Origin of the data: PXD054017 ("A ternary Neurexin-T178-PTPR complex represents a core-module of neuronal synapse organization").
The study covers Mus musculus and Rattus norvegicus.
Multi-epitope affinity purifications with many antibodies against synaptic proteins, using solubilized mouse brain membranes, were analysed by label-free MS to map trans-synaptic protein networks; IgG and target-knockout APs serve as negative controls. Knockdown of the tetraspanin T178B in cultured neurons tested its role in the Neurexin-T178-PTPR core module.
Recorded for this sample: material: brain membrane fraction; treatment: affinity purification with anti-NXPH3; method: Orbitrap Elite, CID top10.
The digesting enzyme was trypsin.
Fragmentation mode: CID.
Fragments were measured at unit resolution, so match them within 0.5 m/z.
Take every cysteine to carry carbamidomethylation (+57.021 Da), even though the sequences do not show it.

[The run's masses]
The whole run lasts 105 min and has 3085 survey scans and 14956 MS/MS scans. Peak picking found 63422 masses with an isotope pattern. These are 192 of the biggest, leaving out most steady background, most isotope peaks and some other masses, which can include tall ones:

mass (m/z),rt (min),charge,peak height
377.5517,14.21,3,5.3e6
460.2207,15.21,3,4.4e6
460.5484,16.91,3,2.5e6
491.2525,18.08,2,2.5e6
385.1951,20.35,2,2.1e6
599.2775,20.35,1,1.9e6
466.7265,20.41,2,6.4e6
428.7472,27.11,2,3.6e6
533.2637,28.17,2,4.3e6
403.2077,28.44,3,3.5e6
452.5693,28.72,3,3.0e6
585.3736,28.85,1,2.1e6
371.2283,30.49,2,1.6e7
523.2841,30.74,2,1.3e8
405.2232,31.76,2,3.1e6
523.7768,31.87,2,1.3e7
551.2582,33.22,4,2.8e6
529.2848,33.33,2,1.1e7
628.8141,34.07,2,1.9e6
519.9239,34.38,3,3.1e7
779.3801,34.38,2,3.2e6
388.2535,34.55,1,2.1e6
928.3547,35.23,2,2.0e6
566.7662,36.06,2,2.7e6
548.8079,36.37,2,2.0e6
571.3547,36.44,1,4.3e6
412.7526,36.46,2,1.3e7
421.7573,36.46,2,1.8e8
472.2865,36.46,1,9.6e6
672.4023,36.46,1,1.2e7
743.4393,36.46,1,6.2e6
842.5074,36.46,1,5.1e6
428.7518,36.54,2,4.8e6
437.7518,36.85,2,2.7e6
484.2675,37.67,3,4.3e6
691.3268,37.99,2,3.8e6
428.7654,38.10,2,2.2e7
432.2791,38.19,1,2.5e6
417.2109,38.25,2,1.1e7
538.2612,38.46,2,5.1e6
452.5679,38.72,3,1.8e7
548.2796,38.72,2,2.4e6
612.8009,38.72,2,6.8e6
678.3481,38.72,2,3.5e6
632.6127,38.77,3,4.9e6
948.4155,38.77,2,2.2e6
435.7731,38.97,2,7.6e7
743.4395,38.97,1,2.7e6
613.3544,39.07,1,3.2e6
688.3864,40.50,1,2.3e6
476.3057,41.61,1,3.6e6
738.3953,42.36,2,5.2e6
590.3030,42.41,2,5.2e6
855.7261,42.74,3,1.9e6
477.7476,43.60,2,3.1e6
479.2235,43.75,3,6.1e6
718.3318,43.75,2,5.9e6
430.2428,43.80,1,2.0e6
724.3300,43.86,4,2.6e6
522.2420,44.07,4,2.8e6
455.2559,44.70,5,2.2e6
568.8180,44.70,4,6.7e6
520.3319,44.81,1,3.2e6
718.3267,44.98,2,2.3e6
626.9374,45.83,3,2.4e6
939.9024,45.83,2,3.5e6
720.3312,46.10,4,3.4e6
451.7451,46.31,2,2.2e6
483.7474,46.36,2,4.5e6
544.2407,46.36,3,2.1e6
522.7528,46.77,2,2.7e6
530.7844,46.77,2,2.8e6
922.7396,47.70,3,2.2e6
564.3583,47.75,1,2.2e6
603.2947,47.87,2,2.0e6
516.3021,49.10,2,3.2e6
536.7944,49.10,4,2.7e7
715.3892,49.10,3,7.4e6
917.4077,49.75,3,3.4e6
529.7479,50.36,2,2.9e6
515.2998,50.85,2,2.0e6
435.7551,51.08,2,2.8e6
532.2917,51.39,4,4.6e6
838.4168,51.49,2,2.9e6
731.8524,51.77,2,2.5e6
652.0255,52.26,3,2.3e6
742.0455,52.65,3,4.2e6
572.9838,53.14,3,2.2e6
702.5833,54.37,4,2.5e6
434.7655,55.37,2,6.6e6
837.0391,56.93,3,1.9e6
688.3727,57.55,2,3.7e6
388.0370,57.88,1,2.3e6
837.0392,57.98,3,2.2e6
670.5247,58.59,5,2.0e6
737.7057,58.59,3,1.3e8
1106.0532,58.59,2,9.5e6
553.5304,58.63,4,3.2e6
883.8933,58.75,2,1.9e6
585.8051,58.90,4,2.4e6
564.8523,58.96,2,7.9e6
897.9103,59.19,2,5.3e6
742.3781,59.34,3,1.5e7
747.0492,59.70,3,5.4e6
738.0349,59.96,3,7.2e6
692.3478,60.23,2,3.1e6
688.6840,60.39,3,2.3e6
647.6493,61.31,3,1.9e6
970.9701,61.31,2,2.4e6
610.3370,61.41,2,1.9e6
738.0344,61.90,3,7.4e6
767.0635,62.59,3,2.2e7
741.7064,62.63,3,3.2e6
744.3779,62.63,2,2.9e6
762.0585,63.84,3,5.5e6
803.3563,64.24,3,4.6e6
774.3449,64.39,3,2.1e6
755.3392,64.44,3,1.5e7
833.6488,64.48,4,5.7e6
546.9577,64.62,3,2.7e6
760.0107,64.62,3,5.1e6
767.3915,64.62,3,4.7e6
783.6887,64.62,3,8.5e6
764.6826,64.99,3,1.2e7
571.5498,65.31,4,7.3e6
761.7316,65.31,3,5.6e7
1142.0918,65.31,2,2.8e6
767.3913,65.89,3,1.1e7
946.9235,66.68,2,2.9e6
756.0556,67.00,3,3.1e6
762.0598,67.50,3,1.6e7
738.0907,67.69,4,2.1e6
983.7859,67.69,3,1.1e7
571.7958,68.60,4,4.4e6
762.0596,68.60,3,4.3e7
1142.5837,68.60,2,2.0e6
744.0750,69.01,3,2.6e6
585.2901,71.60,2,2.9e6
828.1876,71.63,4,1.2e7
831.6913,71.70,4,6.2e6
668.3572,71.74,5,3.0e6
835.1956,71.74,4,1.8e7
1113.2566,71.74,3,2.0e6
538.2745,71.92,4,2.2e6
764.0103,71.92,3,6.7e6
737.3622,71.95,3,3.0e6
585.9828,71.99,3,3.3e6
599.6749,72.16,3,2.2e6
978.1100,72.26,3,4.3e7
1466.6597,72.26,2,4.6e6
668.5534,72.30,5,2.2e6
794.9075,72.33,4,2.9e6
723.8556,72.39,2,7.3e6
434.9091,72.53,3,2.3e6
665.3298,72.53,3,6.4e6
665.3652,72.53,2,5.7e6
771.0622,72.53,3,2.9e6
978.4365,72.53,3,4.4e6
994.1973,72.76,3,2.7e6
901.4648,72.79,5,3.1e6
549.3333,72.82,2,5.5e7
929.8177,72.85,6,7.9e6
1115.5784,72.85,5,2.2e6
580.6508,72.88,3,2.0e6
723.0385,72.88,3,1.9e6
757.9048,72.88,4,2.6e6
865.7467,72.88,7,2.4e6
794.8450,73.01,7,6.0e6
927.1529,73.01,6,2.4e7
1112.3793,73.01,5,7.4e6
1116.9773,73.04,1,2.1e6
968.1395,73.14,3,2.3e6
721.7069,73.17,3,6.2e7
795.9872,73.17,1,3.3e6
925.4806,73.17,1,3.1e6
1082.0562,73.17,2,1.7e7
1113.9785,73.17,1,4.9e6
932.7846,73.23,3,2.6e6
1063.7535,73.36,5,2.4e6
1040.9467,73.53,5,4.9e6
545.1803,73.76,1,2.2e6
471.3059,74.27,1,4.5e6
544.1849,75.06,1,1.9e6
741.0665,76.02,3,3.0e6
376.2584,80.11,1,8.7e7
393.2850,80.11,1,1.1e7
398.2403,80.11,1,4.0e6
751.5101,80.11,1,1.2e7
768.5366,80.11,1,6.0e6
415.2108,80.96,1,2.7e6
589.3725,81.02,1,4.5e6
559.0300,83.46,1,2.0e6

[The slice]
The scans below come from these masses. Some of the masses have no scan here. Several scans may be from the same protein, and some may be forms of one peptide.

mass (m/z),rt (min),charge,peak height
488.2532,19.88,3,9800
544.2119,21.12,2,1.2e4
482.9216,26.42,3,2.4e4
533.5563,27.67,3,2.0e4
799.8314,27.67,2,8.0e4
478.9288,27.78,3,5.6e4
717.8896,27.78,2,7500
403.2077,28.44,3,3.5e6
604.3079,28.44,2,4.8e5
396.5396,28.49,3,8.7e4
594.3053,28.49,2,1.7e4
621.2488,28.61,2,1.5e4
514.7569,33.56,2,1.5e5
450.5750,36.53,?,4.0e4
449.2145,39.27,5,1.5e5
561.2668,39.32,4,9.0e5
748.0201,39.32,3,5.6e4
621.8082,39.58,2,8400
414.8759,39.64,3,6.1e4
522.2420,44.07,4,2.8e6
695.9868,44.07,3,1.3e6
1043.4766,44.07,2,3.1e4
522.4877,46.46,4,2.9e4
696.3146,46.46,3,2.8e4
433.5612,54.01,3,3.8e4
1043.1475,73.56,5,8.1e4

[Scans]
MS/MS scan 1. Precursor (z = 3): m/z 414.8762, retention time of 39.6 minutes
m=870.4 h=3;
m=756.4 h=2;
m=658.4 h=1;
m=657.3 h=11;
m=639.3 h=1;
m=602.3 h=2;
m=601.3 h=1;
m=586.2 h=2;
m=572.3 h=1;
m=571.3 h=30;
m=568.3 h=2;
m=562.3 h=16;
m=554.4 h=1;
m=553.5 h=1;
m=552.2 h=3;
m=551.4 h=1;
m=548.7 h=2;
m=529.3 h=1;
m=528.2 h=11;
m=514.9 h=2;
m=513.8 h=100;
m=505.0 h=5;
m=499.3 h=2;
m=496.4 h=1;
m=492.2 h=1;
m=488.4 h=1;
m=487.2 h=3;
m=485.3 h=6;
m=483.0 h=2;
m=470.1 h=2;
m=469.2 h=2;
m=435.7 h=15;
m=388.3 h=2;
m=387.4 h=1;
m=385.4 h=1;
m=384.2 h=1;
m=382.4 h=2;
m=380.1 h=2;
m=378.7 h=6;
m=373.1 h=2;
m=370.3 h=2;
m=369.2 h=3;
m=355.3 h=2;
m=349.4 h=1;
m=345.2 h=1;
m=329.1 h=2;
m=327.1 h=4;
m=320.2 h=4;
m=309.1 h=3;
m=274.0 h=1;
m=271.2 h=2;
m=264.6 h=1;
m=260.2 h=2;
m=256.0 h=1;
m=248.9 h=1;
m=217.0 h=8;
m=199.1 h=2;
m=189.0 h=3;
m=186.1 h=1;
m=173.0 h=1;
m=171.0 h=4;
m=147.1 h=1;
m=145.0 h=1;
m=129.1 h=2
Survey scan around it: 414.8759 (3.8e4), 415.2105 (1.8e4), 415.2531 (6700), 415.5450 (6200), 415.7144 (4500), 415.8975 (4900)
Candidate sequences: {"TDGVNVEMHLK": 0.99}
Protein: Gap junction alpha-1 protein (Gja1, P23242)
Marked peaks: y1-H2O (129.1), a2 (189.0), b2 (217.0), y5-H2O²⁺ (320.2), y6²⁺ (378.7), y7²⁺ (435.7), b5-H2O (469.2), y8²⁺ (485.3), b5 (487.2), b5 iso1 (488.4), y9²⁺ (513.8), y4 (528.2), y4 iso1 (529.3), y10-H2O²⁺ (562.3), b6-H2O (568.3), y10²⁺ (571.3), y5 (657.3), y5 iso1 (658.4), y6 (756.4), y7 (870.4)

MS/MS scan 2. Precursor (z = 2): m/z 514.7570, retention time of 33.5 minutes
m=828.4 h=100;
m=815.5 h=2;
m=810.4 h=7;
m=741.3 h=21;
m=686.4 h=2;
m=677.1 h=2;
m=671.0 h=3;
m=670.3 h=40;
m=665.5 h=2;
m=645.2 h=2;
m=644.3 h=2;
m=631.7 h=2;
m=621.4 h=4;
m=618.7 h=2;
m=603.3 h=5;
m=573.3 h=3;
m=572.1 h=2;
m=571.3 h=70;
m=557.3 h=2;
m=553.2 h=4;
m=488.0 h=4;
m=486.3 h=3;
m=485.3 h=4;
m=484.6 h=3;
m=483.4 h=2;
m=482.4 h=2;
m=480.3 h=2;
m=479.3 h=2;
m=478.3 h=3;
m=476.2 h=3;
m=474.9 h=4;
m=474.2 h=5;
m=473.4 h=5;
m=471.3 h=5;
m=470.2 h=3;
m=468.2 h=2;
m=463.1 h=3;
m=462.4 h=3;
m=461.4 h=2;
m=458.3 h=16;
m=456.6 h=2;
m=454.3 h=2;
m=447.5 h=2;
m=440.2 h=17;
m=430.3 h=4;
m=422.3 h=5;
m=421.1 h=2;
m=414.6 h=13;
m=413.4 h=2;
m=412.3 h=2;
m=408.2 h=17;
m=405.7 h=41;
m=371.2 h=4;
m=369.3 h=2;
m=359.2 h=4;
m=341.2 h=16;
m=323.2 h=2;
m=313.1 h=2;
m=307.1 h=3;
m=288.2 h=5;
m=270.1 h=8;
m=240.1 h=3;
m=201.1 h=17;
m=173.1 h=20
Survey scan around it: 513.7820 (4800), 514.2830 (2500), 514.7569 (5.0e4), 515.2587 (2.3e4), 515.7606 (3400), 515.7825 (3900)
Candidate sequences: {"SLSAVYTCK": 0.99}
Protein: Gap junction alpha-1 protein (Gja1, P23242)
Marked peaks: a2 (173.1), b2 (201.1), b3-H2O (270.1), b3 (288.2), y2 (307.1), b4-H2O (341.2), b4 (359.2), y7-H2O²⁺ (405.7), y3 (408.2), y7²⁺ (414.6), a5 (430.3), b5-H2O (440.2), b5 (458.3), y4-H2O (553.2), y4 (571.3), y4 iso1 (572.1), b6-H2O (603.3), b6 (621.4), y5 (670.3), y6 (741.3), y7-H2O (810.4), y7 (828.4)

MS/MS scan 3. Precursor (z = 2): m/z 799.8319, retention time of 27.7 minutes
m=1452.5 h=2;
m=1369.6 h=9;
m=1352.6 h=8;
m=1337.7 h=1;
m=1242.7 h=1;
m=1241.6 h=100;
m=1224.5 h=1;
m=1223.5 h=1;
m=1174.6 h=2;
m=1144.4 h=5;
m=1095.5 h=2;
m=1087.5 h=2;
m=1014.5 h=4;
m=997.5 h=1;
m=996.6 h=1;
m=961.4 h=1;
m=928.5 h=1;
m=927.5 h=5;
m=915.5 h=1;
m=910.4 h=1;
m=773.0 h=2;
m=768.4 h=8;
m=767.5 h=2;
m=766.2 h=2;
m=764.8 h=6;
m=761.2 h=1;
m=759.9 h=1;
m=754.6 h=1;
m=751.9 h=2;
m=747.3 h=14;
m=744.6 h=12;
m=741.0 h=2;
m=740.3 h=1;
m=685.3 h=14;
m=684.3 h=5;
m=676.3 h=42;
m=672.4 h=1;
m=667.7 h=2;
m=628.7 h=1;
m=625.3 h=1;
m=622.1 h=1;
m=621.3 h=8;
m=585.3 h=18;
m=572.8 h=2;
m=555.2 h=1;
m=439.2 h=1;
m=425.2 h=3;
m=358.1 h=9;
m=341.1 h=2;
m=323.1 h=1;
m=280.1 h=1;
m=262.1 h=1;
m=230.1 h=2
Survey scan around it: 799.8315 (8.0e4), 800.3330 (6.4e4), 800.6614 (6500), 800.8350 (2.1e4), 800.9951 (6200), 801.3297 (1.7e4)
Candidate sequences: {"TQQPGCENVCYDK": 0.99}
Protein: Gap junction alpha-1 protein (Gja1, P23242)
Marked peaks: b2 (230.1), b3 (358.1), y3 (425.2), y9²⁺ (572.8), y4 (585.3), y10²⁺ (621.3), y11-H2O²⁺ (676.3), y5 (684.3), y11²⁺ (685.3), y7 (927.5), y7 iso1 (928.5), b9 (1014.5), y8 (1087.5), y9 (1144.4), y10 (1241.6), y10 iso1 (1242.7), y11-NH3 (1352.6), y11 (1369.6)

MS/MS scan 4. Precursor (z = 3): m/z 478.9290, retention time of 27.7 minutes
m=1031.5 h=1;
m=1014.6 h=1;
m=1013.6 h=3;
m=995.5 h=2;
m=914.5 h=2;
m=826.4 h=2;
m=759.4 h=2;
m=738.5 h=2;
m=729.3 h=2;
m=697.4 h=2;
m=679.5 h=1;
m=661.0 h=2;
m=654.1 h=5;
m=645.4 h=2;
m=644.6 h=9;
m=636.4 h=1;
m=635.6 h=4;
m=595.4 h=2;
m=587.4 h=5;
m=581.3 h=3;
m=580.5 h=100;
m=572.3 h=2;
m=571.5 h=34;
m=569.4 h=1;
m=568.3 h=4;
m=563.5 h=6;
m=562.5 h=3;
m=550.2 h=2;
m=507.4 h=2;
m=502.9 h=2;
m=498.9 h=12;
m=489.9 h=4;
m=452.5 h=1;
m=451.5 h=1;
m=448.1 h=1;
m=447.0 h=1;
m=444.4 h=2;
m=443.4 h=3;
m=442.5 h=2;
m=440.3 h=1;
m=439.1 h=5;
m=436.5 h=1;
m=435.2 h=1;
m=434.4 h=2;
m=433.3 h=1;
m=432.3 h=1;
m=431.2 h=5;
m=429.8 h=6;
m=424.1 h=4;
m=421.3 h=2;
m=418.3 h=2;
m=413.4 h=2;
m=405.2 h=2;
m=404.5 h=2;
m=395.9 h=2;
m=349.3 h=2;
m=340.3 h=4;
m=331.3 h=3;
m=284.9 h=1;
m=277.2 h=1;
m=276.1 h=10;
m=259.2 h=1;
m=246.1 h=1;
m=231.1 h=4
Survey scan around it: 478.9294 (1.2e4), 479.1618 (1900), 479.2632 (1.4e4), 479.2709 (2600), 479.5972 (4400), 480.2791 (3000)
Candidate sequences: {"FKYGIEEHGKVK": 0.99}
Protein: Gap junction alpha-1 protein (Gja1, P23242)
Marked peaks: b2 (276.1), y6-H2O²⁺ (340.3), y4 (431.2), y4 iso1 (432.3), b3 (439.1), b3 iso1 (440.3), y9²⁺ (498.9), y5 (568.3), y5 iso1 (569.4), y10-H2O²⁺ (571.5), y10²⁺ (580.5), y11²⁺ (644.6), y6 (697.4), b6 (738.5), y7 (826.4)

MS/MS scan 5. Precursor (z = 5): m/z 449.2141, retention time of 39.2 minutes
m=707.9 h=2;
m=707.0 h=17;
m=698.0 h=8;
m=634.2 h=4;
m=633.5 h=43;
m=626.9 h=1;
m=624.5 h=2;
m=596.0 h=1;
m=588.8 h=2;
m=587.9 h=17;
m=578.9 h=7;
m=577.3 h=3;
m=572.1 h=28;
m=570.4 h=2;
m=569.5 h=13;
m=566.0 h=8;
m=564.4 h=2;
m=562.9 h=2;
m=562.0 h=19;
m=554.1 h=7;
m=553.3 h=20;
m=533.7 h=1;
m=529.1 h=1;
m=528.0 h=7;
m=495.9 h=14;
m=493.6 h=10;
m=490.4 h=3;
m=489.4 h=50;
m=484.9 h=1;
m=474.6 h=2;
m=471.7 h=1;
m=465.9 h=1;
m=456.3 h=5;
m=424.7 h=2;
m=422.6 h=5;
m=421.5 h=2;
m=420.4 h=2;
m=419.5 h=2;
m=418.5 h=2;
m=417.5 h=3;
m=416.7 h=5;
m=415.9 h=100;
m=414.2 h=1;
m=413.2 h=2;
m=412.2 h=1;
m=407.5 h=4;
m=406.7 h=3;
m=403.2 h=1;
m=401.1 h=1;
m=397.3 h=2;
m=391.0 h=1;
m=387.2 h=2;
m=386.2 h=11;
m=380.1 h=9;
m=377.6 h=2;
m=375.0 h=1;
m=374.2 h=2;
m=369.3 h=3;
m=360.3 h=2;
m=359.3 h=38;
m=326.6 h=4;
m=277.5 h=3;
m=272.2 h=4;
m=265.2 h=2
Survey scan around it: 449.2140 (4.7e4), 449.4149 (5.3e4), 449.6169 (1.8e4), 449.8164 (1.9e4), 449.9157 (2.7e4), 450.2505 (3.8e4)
Candidate sequences: {"RDPCPHQVDCFLSRPTEK": 0.99}
Protein: Gap junction alpha-1 protein (Gja1, P23242)
Marked peaks: b2 (272.2), y6²⁺ (359.3), b3 (369.3), y9³⁺ (380.1), y7²⁺ (415.9), y4-H2O (456.3), y8²⁺ (489.4), b8²⁺ (495.9), b9²⁺ (553.3), y9²⁺ (569.5), y14³⁺ (572.1), b10²⁺ (633.5), b11²⁺ (707.0)

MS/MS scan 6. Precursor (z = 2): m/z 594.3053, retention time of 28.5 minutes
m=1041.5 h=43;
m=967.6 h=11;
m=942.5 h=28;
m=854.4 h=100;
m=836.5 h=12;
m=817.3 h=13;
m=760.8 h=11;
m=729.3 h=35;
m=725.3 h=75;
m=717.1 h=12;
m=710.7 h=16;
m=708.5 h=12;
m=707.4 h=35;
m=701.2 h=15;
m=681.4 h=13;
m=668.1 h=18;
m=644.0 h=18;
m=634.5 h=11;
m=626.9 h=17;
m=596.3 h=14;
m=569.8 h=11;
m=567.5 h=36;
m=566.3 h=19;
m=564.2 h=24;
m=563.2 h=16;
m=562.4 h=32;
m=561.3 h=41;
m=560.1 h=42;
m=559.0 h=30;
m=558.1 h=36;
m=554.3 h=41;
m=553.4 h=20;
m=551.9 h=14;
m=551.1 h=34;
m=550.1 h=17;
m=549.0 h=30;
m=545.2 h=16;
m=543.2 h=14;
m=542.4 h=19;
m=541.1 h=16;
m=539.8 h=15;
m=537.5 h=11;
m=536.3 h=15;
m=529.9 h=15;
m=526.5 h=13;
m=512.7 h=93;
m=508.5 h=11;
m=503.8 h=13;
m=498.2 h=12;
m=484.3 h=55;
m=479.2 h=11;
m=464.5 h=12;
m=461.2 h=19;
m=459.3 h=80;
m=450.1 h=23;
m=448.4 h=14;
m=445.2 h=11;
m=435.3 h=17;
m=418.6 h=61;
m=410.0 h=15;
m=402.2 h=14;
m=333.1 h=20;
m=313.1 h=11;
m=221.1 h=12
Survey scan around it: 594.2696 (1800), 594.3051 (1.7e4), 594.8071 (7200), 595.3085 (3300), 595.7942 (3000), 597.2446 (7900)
Candidate sequences: {"YGIEEHGK[Formyl]VK": 0.90}
Protein: Gap junction alpha-1 protein (Gja1, P23242)
Marked peaks: b2 (221.1), y3 (402.2), a4 (435.3), b4-H2O (445.2), y4 (459.3), y8²⁺ (484.3), y9²⁺ (512.7), a5 (564.2), y5 (596.3), y6 (725.3), b6 (729.3), y7 (854.4), b8 (942.5), y8 (967.6), b9 (1041.5)

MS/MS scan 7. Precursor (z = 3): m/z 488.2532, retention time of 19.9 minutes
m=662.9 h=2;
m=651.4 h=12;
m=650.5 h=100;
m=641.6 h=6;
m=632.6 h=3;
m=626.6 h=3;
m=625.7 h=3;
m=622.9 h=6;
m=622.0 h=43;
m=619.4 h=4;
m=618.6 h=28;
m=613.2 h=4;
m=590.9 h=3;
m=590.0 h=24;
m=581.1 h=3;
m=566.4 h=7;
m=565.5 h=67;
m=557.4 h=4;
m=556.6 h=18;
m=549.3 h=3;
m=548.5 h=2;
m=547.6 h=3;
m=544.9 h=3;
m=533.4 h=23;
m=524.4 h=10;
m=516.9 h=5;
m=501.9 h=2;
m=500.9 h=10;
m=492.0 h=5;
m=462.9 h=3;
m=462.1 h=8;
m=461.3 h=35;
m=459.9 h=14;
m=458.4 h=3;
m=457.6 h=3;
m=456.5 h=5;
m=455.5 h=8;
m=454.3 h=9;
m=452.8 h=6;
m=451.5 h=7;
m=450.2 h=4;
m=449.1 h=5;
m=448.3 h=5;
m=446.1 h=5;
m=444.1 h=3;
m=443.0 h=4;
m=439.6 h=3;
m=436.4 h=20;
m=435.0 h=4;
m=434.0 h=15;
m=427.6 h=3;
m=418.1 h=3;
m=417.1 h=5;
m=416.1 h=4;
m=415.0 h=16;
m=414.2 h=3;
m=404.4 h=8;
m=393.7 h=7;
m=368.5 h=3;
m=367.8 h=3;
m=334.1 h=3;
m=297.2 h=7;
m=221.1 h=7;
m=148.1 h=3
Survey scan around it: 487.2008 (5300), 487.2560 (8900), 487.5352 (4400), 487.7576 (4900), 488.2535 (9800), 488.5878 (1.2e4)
Compared with scan 6, the neutral mass is about 275.14 Da heavier. The peaks in common include that scan's b2. Moved by the same mass, divided by the ion's charge: scan 6's y8²⁺ to 622.0 (y10²⁺ here), y9²⁺ to 650.5 (y11²⁺ here).
Candidate sequences: {"YGIEEHGKVKM[Oxidation]R": 0.99}
Protein: Gap junction alpha-1 protein (Gja1, P23242)
Marked peaks: b2 (221.1), b3 (334.1), y10³⁺ (415.0), y11³⁺ (434.0), y7²⁺ (436.4), y8²⁺ (500.9), y4 (549.3), y9²⁺ (565.5), y10²⁺ (622.0), y11²⁺ (650.5)

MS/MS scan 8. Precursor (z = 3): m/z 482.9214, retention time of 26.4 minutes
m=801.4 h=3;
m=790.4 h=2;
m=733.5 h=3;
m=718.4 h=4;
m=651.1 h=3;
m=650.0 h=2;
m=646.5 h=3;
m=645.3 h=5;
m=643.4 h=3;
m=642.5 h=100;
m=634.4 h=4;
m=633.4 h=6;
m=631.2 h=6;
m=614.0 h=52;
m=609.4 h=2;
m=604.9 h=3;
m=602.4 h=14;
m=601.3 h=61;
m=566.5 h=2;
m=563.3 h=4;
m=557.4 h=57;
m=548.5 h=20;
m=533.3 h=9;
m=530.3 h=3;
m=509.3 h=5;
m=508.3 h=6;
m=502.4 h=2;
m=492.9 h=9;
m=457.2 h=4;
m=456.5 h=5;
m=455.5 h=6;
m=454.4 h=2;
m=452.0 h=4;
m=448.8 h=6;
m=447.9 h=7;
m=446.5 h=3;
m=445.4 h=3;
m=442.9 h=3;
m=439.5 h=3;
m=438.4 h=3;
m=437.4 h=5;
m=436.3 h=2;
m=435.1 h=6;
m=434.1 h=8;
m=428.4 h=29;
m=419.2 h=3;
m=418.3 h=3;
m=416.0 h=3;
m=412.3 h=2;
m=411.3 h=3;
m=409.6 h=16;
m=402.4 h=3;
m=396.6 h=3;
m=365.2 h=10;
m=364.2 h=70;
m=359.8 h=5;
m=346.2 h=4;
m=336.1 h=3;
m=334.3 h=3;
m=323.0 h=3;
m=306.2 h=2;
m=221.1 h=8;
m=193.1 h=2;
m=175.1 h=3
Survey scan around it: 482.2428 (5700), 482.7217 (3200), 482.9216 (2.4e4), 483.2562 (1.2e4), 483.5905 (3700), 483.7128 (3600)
Relative to scan 7, this peptide measures about 16.00 Da lighter. Shared peaks include scan 7's b2 and b3. Moved by the same mass, divided by the ion's charge: scan 7's y4 to 533.3, y7²⁺ to 428.4, y8²⁺ to 492.9, y9²⁺ to 557.4, y10²⁺ to 614.0.
Candidate sequences: {"YGIEEHGKVKMR": 0.99}
Protein: Gap junction alpha-1 protein (Gja1, P23242)
Marked peaks: y1 (175.1), b2 (221.1), b3 (334.3), y10³⁺ (409.6), y7²⁺ (428.4), y3 (434.1), y8²⁺ (492.9), y4 (533.3), y9-H2O²⁺ (548.5), y9²⁺ (557.4), y10²⁺ (614.0), y11²⁺ (642.5), y6 (718.4)

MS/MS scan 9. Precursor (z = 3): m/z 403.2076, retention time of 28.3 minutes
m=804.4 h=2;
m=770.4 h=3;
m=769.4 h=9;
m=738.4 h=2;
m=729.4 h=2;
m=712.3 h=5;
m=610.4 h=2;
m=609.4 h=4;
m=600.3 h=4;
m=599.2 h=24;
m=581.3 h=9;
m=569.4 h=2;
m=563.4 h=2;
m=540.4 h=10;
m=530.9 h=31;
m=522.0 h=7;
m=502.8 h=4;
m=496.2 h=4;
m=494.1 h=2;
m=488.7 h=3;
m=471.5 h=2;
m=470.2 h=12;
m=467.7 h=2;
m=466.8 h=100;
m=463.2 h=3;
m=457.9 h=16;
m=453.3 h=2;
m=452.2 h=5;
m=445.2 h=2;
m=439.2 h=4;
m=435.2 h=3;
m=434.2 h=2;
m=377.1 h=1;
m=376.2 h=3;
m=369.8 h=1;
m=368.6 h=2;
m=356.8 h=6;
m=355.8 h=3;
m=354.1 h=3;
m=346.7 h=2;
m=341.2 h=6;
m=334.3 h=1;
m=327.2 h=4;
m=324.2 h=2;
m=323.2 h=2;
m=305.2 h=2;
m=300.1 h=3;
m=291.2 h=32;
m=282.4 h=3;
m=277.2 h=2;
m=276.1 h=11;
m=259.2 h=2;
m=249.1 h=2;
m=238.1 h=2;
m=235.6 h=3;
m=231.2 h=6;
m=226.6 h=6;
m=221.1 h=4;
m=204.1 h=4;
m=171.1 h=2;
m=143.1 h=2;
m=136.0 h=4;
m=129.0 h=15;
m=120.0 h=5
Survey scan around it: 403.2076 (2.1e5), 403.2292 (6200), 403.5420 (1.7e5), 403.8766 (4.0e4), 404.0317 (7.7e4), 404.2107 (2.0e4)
Compared with scan 4, the neutral mass is about 227.16 Da lighter. The peaks in common include scan 4's b2, b3 and b6. Shifted by that mass, divided by the ion's charge: scan 4's y4 to 204.1 (y2 here), y5 to 341.2 (y3 here), y6 to 470.2 (y4 here), y7 to 599.2 (y5 here), y10²⁺ to 466.8 (y8²⁺ here).
Candidate sequences: {"FKYGIEEHGK": 0.99}
Protein: Gap junction alpha-1 protein (Gja1, P23242)
Marked peaks: y1-H2O (129.0), imm(Y) (136.0), y3²⁺ (171.1), y2 (204.1), y4²⁺ (235.6), b2 (276.1), y5-H2O²⁺ (291.2), y5²⁺ (300.1), y3-NH3 (324.2), y3 (341.2), y6²⁺ (356.8), b7²⁺ (434.2), b3 (439.2), y4-H2O (452.2), y8-H2O²⁺ (457.9), y8²⁺ (466.8), y4 (470.2), b4 (496.2), b8²⁺ (502.8), y9²⁺ (530.9), y5-H2O (581.3), y5 (599.2), y5 iso1 (600.3), b5 (609.4), b5 iso1 (610.4), y6 (712.3), b6 (738.4), y7 (769.4), y7 iso1 (770.4)

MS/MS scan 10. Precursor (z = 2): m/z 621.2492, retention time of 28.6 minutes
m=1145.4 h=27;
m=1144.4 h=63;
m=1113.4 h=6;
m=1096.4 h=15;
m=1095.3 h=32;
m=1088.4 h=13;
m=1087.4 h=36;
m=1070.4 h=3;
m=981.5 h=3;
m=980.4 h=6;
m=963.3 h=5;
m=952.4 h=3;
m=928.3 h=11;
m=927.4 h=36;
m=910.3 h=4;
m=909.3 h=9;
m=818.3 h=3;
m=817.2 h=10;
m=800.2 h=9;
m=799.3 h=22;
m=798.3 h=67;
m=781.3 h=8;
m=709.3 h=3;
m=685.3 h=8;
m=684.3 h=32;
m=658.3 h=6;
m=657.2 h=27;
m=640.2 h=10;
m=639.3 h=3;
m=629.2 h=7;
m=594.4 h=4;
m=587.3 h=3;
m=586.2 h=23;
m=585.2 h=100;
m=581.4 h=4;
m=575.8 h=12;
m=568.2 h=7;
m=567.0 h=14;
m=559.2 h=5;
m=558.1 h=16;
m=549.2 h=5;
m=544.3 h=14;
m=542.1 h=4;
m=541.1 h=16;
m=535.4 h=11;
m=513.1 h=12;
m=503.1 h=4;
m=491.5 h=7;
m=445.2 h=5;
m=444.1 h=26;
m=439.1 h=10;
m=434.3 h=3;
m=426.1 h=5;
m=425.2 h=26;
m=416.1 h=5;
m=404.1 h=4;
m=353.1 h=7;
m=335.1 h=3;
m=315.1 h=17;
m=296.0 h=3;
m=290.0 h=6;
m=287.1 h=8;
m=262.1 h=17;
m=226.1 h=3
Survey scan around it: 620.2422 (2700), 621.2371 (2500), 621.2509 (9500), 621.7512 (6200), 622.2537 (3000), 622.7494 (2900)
Relative to scan 3, this peptide measures about 357.17 Da lighter. The peaks in common include that scan's y3, y4, y5, y7, y8 and y9. Moved by the same mass: scan 3's b9 to 657.2 (b6 here).
Candidate sequences: {"PGCENVCYDK": 0.99}
Protein: Gap junction alpha-1 protein (Gja1, P23242)
Marked peaks: y2 (262.1), a3 (287.1), b3 (315.1), a4 (416.1), y3 (425.2), b4 (444.1), b4 iso1 (445.2), y8-H2O²⁺ (535.4), b5-NH3 (541.1), b5-NH3 iso1 (542.1), y8²⁺ (544.3), b5 (558.1), b5 iso1 (559.2), y4 (585.2), y4 iso1 (586.2), a6 (629.2), b6-H2O (639.3), b6-NH3 (640.2), b6 (657.2), b6 iso1 (658.3), y5 (684.3), y5 iso1 (685.3), y6-NH3 (781.3), y6 (798.3), b7 (817.2), b7 iso1 (818.3), y7-H2O (909.3), y7 (927.4), y7 iso1 (928.3), b8-NH3 (963.3), b8 (980.4), b8 iso1 (981.5), y8-NH3 (1070.4), y8 (1087.4), y8 iso1 (1088.4), b9 (1095.3), b9 iso1 (1096.4), y9 (1144.4), y9 iso1 (1145.4)

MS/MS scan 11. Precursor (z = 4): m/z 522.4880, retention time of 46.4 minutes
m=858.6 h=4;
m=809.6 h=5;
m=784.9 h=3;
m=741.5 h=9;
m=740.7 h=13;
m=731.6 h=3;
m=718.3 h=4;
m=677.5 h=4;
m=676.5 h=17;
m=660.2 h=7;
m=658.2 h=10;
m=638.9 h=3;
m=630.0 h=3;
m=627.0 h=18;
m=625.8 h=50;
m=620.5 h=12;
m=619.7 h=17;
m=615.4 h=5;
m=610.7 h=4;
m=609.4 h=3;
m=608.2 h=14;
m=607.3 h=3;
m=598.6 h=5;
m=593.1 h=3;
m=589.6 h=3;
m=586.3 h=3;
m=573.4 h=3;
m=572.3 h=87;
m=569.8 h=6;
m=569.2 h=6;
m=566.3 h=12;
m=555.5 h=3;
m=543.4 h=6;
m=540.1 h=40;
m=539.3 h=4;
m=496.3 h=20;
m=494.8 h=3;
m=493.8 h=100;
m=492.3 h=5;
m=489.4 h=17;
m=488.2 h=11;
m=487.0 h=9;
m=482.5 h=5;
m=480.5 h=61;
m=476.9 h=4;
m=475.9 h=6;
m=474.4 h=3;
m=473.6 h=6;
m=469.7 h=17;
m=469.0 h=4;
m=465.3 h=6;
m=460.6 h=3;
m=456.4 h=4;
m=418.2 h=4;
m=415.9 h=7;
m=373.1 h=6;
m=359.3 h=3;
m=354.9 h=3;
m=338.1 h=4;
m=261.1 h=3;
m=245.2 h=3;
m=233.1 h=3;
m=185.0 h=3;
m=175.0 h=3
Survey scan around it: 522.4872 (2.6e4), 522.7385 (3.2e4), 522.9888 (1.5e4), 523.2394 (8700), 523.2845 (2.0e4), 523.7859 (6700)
Candidate sequences: {"DPCPHQ[Deamidated]VDCFLSRPTEK": 0.95}
Protein: Gap junction alpha-1 protein (Gja1, P23242)
Marked peaks: b3 (373.1), y8-H2O²⁺ (480.5), y8²⁺ (489.4), y13³⁺ (540.1), y14³⁺ (572.3), b5 (607.3), y15³⁺ (625.8), y16³⁺ (658.2), y11²⁺ (676.5), b6-H2O (718.3), y12²⁺ (740.7), y13²⁺ (809.6)

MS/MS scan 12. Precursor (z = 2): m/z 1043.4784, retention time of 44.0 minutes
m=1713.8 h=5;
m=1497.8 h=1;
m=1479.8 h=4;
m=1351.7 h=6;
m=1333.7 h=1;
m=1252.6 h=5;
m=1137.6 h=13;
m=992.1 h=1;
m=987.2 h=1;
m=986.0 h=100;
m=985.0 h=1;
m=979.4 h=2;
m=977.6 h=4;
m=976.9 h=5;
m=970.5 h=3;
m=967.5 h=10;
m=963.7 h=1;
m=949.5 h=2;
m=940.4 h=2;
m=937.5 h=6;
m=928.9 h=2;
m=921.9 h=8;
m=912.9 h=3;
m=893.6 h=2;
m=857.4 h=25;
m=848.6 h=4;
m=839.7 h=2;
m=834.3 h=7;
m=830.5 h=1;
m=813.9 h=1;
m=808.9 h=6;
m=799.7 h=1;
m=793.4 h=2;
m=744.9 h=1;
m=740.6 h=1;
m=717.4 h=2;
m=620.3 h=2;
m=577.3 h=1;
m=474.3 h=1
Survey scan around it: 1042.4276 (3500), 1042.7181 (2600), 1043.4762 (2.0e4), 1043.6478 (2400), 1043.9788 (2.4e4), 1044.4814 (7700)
Candidate sequences: {"DPCPHQVDCFLSRPTEK": 0.99}
Protein: Gap junction alpha-1 protein (Gja1, P23242)
Marked peaks: y4 (474.3), y13²⁺ (808.9), y7 (830.5), b7 (834.3), y14-H2O²⁺ (848.6), y14²⁺ (857.4), y15²⁺ (937.5), b8 (949.5), b16²⁺ (970.5), y16-H2O²⁺ (976.9), y8 (977.6), y16²⁺ (986.0), y9 (1137.6), y10 (1252.6), y12 (1479.8), y14 (1713.8)

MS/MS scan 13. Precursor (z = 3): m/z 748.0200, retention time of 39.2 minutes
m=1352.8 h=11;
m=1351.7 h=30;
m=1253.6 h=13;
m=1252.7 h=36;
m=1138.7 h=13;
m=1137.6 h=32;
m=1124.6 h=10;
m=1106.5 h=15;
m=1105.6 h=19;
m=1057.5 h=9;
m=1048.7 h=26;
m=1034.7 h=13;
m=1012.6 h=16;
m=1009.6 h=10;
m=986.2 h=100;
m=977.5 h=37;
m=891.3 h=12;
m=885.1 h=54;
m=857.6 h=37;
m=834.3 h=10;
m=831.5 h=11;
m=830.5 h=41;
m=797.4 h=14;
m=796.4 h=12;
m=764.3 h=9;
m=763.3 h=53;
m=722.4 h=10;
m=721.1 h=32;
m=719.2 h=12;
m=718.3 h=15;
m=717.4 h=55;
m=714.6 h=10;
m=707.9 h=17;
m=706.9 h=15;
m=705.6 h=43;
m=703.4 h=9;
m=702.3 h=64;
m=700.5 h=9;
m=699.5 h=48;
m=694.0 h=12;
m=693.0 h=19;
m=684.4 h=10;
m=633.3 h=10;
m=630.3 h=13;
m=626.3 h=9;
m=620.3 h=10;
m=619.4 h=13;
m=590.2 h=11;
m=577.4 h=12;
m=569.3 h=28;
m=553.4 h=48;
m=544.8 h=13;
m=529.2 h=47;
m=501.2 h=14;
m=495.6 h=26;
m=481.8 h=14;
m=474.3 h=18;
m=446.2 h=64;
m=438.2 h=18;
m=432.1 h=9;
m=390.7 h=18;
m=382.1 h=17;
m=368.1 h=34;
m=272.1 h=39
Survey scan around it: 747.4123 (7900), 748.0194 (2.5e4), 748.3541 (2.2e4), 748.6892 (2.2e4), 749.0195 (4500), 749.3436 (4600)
The same neutral mass as scan 5, in a different charge state and at about the same time. The peaks in common include that scan's b2, b9²⁺, b10²⁺, b11²⁺ and y9²⁺.
Candidate sequences: {"RDPCPHQVDCFLSRPTEK": 0.99}
Protein: Gap junction alpha-1 protein (Gja1, P23242)
Marked peaks: b2 (272.1), b6²⁺ (382.1), b7²⁺ (446.2), y4 (474.3), a4 (501.2), b4 (529.2), b9²⁺ (553.4), y9²⁺ (569.3), b5 (626.3), y5 (630.3), b10²⁺ (633.3), b17³⁺ (699.5), b11²⁺ (706.9), y6 (717.4), y6 iso1 (718.3), b6 or b12²⁺ (763.3), y7 (830.5), y7 iso1 (831.5), y14²⁺ (857.6), b14²⁺ (885.1), b7 (891.3), y8 (977.5), y16²⁺ (986.2), y17-H2O²⁺ (1034.7), b17²⁺ (1048.7), y9 (1137.6), y9 iso1 (1138.7), y10 (1252.7), y10 iso1 (1253.6), y11 (1351.7), y11 iso1 (1352.8)

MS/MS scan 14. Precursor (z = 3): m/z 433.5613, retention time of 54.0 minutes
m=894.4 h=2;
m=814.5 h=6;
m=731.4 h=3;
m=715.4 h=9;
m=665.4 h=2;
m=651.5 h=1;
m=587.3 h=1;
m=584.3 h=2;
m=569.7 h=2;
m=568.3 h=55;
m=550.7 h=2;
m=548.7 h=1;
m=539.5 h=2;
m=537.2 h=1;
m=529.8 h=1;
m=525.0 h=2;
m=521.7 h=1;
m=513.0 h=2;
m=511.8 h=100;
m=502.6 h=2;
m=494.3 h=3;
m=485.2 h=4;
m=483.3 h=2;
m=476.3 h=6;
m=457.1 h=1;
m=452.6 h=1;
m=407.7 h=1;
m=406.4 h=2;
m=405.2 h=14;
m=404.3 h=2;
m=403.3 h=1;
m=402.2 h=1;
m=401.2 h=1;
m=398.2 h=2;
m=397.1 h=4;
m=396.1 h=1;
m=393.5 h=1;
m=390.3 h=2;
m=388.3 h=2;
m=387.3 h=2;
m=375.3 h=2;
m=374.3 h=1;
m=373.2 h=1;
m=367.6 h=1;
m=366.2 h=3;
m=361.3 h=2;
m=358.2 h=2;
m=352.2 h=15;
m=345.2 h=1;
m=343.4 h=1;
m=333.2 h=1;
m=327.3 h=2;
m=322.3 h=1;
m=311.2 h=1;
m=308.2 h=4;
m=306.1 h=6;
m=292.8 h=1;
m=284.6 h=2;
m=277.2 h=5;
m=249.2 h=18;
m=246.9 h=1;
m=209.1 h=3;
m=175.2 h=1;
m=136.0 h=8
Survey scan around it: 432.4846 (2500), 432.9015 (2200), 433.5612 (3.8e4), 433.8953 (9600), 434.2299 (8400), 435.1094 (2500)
Candidate sequences: {"YLAHVFYVMR": 0.99}
Protein: Gap junction alpha-1 protein (Gja1, P23242)
Marked peaks: a2 (249.2), b2 (277.2), y2 (306.1), y5²⁺ (358.2), b6²⁺ (366.2), y3-H2O (387.3), y3 (405.2), y3 iso1 (406.4), y7²⁺ (476.3), b4 (485.2), y8²⁺ (511.8), y4 (568.3), b5 (584.3), y5 (715.4), b6 (731.4), y6 (814.5)

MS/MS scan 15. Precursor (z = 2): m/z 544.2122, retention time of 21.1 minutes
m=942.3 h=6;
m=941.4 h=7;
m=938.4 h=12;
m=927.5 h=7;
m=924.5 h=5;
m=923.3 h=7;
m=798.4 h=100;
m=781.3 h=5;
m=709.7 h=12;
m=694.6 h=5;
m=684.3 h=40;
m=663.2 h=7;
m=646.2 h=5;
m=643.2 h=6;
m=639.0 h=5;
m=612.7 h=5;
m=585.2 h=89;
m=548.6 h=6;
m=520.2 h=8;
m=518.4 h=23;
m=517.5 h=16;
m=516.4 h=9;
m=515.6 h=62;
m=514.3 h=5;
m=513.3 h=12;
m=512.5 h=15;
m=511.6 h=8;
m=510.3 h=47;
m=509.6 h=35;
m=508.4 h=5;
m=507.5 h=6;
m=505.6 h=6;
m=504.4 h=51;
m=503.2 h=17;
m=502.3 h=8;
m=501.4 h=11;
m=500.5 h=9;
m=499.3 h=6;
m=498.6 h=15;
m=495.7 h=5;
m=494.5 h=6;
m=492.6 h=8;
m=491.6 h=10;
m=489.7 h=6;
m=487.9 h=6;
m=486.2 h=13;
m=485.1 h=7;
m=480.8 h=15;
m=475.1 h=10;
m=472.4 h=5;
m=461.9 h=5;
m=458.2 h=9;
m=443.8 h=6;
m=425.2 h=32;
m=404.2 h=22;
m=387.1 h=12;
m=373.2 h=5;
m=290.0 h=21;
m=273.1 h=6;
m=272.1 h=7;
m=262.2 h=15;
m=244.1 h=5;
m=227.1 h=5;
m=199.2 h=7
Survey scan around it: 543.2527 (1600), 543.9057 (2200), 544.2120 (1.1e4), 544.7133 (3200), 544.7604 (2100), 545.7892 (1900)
Against scan 10, the neutral mass is about 154.07 Da lighter. Recurring here: scan 10's y2, y3, y4, y5, y6 and y7. Moved by the same mass: that scan's b4 to 290.0 (b2 here), b5 to 404.2 (b3 here), b6 to 503.2 (b4 here), b7 to 663.2 (b5 here), b9 to 941.4 (b7 here).
Candidate sequences: {"CENVCYDK": 0.99}
Protein: Gap junction alpha-1 protein (Gja1, P23242)
Marked peaks: y2-H2O (244.1), y2 (262.2), b2-H2O (272.1), b2 (290.0), b3-NH3 (387.1), b3 (404.2), y3 (425.2), b4-H2O (485.1), b4-NH3 (486.2), b4 (503.2), y4 (585.2), b5-NH3 (646.2), b5 (663.2), y5 (684.3), y6-NH3 (781.3), y6 (798.4), b7-H2O (923.3), b7-H2O iso1 (924.5), y7 (927.5), b7 (941.4)

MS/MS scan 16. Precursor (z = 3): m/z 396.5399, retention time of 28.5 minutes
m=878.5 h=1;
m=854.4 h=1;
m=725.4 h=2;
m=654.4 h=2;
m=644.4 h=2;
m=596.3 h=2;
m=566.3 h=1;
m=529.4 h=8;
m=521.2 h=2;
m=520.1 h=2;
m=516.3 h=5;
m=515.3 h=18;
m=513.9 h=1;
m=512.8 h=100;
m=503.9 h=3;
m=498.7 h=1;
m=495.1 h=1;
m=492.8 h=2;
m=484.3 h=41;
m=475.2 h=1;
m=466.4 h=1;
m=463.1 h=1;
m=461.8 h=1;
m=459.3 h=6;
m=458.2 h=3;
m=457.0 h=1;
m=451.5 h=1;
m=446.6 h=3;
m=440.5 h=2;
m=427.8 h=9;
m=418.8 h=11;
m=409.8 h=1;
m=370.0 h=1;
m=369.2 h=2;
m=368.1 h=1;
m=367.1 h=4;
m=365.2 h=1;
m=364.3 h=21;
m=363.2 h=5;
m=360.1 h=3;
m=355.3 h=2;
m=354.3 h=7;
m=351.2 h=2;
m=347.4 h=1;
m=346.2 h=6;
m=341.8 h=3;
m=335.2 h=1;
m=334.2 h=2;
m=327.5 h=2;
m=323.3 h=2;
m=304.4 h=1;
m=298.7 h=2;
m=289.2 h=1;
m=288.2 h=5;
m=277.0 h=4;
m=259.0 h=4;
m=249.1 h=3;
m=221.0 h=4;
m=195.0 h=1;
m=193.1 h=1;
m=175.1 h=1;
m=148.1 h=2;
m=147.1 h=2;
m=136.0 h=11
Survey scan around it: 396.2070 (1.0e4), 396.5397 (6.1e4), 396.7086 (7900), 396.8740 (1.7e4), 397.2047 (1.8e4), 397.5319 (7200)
The same neutral mass as scan 6, at another charge and at about the same time. The peaks in common include that scan's b2, y4, y8²⁺ and y9²⁺.
Candidate sequences: {"YGIEEHGK[Formyl]VK": 0.80}
Protein: Gap junction alpha-1 protein (Gja1, P23242), if the peptide is right
Marked peaks: imm(Y) (136.0), y1 (147.1), b2 (221.0), y5²⁺ (298.7), y6-H2O²⁺ (354.3), y6²⁺ (363.2), y7-H2O²⁺ (418.8), y7²⁺ (427.8), y4 (459.3), y8²⁺ (484.3), y9-H2O²⁺ (503.9), y9²⁺ (512.8)

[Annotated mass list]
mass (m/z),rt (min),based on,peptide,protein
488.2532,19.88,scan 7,YGIEEHGKVKM[Oxidation]R,Gja1
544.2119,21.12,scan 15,CENVCYDK,Gja1
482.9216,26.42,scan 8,YGIEEHGKVKMR,Gja1
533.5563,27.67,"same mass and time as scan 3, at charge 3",TQQPGCENVCYDK,Gja1
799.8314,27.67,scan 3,TQQPGCENVCYDK,Gja1
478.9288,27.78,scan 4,FKYGIEEHGKVK,Gja1
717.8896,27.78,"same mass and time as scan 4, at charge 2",FKYGIEEHGKVK,Gja1
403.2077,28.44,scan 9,FKYGIEEHGK,Gja1
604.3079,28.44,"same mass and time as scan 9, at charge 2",FKYGIEEHGK,Gja1
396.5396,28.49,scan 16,YGIEEHGK[Formyl]VK (uncertain),"Gja1, if the peptide is right"
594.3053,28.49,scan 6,YGIEEHGK[Formyl]VK,Gja1
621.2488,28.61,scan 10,PGCENVCYDK,Gja1
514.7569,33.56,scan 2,SLSAVYTCK,Gja1
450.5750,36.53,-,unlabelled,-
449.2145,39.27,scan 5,RDPCPHQVDCFLSRPTEK,Gja1
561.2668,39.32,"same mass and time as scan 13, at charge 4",RDPCPHQVDCFLSRPTEK,Gja1
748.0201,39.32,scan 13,RDPCPHQVDCFLSRPTEK,Gja1
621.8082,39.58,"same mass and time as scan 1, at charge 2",TDGVNVEMHLK,Gja1
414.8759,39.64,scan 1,TDGVNVEMHLK,Gja1
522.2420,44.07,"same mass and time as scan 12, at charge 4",DPCPHQVDCFLSRPTEK,Gja1
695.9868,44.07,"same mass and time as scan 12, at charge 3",DPCPHQVDCFLSRPTEK,Gja1
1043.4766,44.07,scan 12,DPCPHQVDCFLSRPTEK,Gja1
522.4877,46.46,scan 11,DPCPHQ[Deamidated]VDCFLSRPTEK,Gja1
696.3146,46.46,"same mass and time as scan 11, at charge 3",DPCPHQ[Deamidated]VDCFLSRPTEK,Gja1
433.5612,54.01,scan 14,YLAHVFYVMR,Gja1
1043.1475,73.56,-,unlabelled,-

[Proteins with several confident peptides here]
- Scans 1, 2, 3, 4, 5, 6, 7, 8, 9, 10, 11, 12, 13, 14 and 15: 12 peptides of Gap junction alpha-1 protein (Gja1, P23242). These scans cover residues 56-68, 92-101, 118-128, 135-148 and 180-206 of its 382 residues. Scan 16 may belong here too.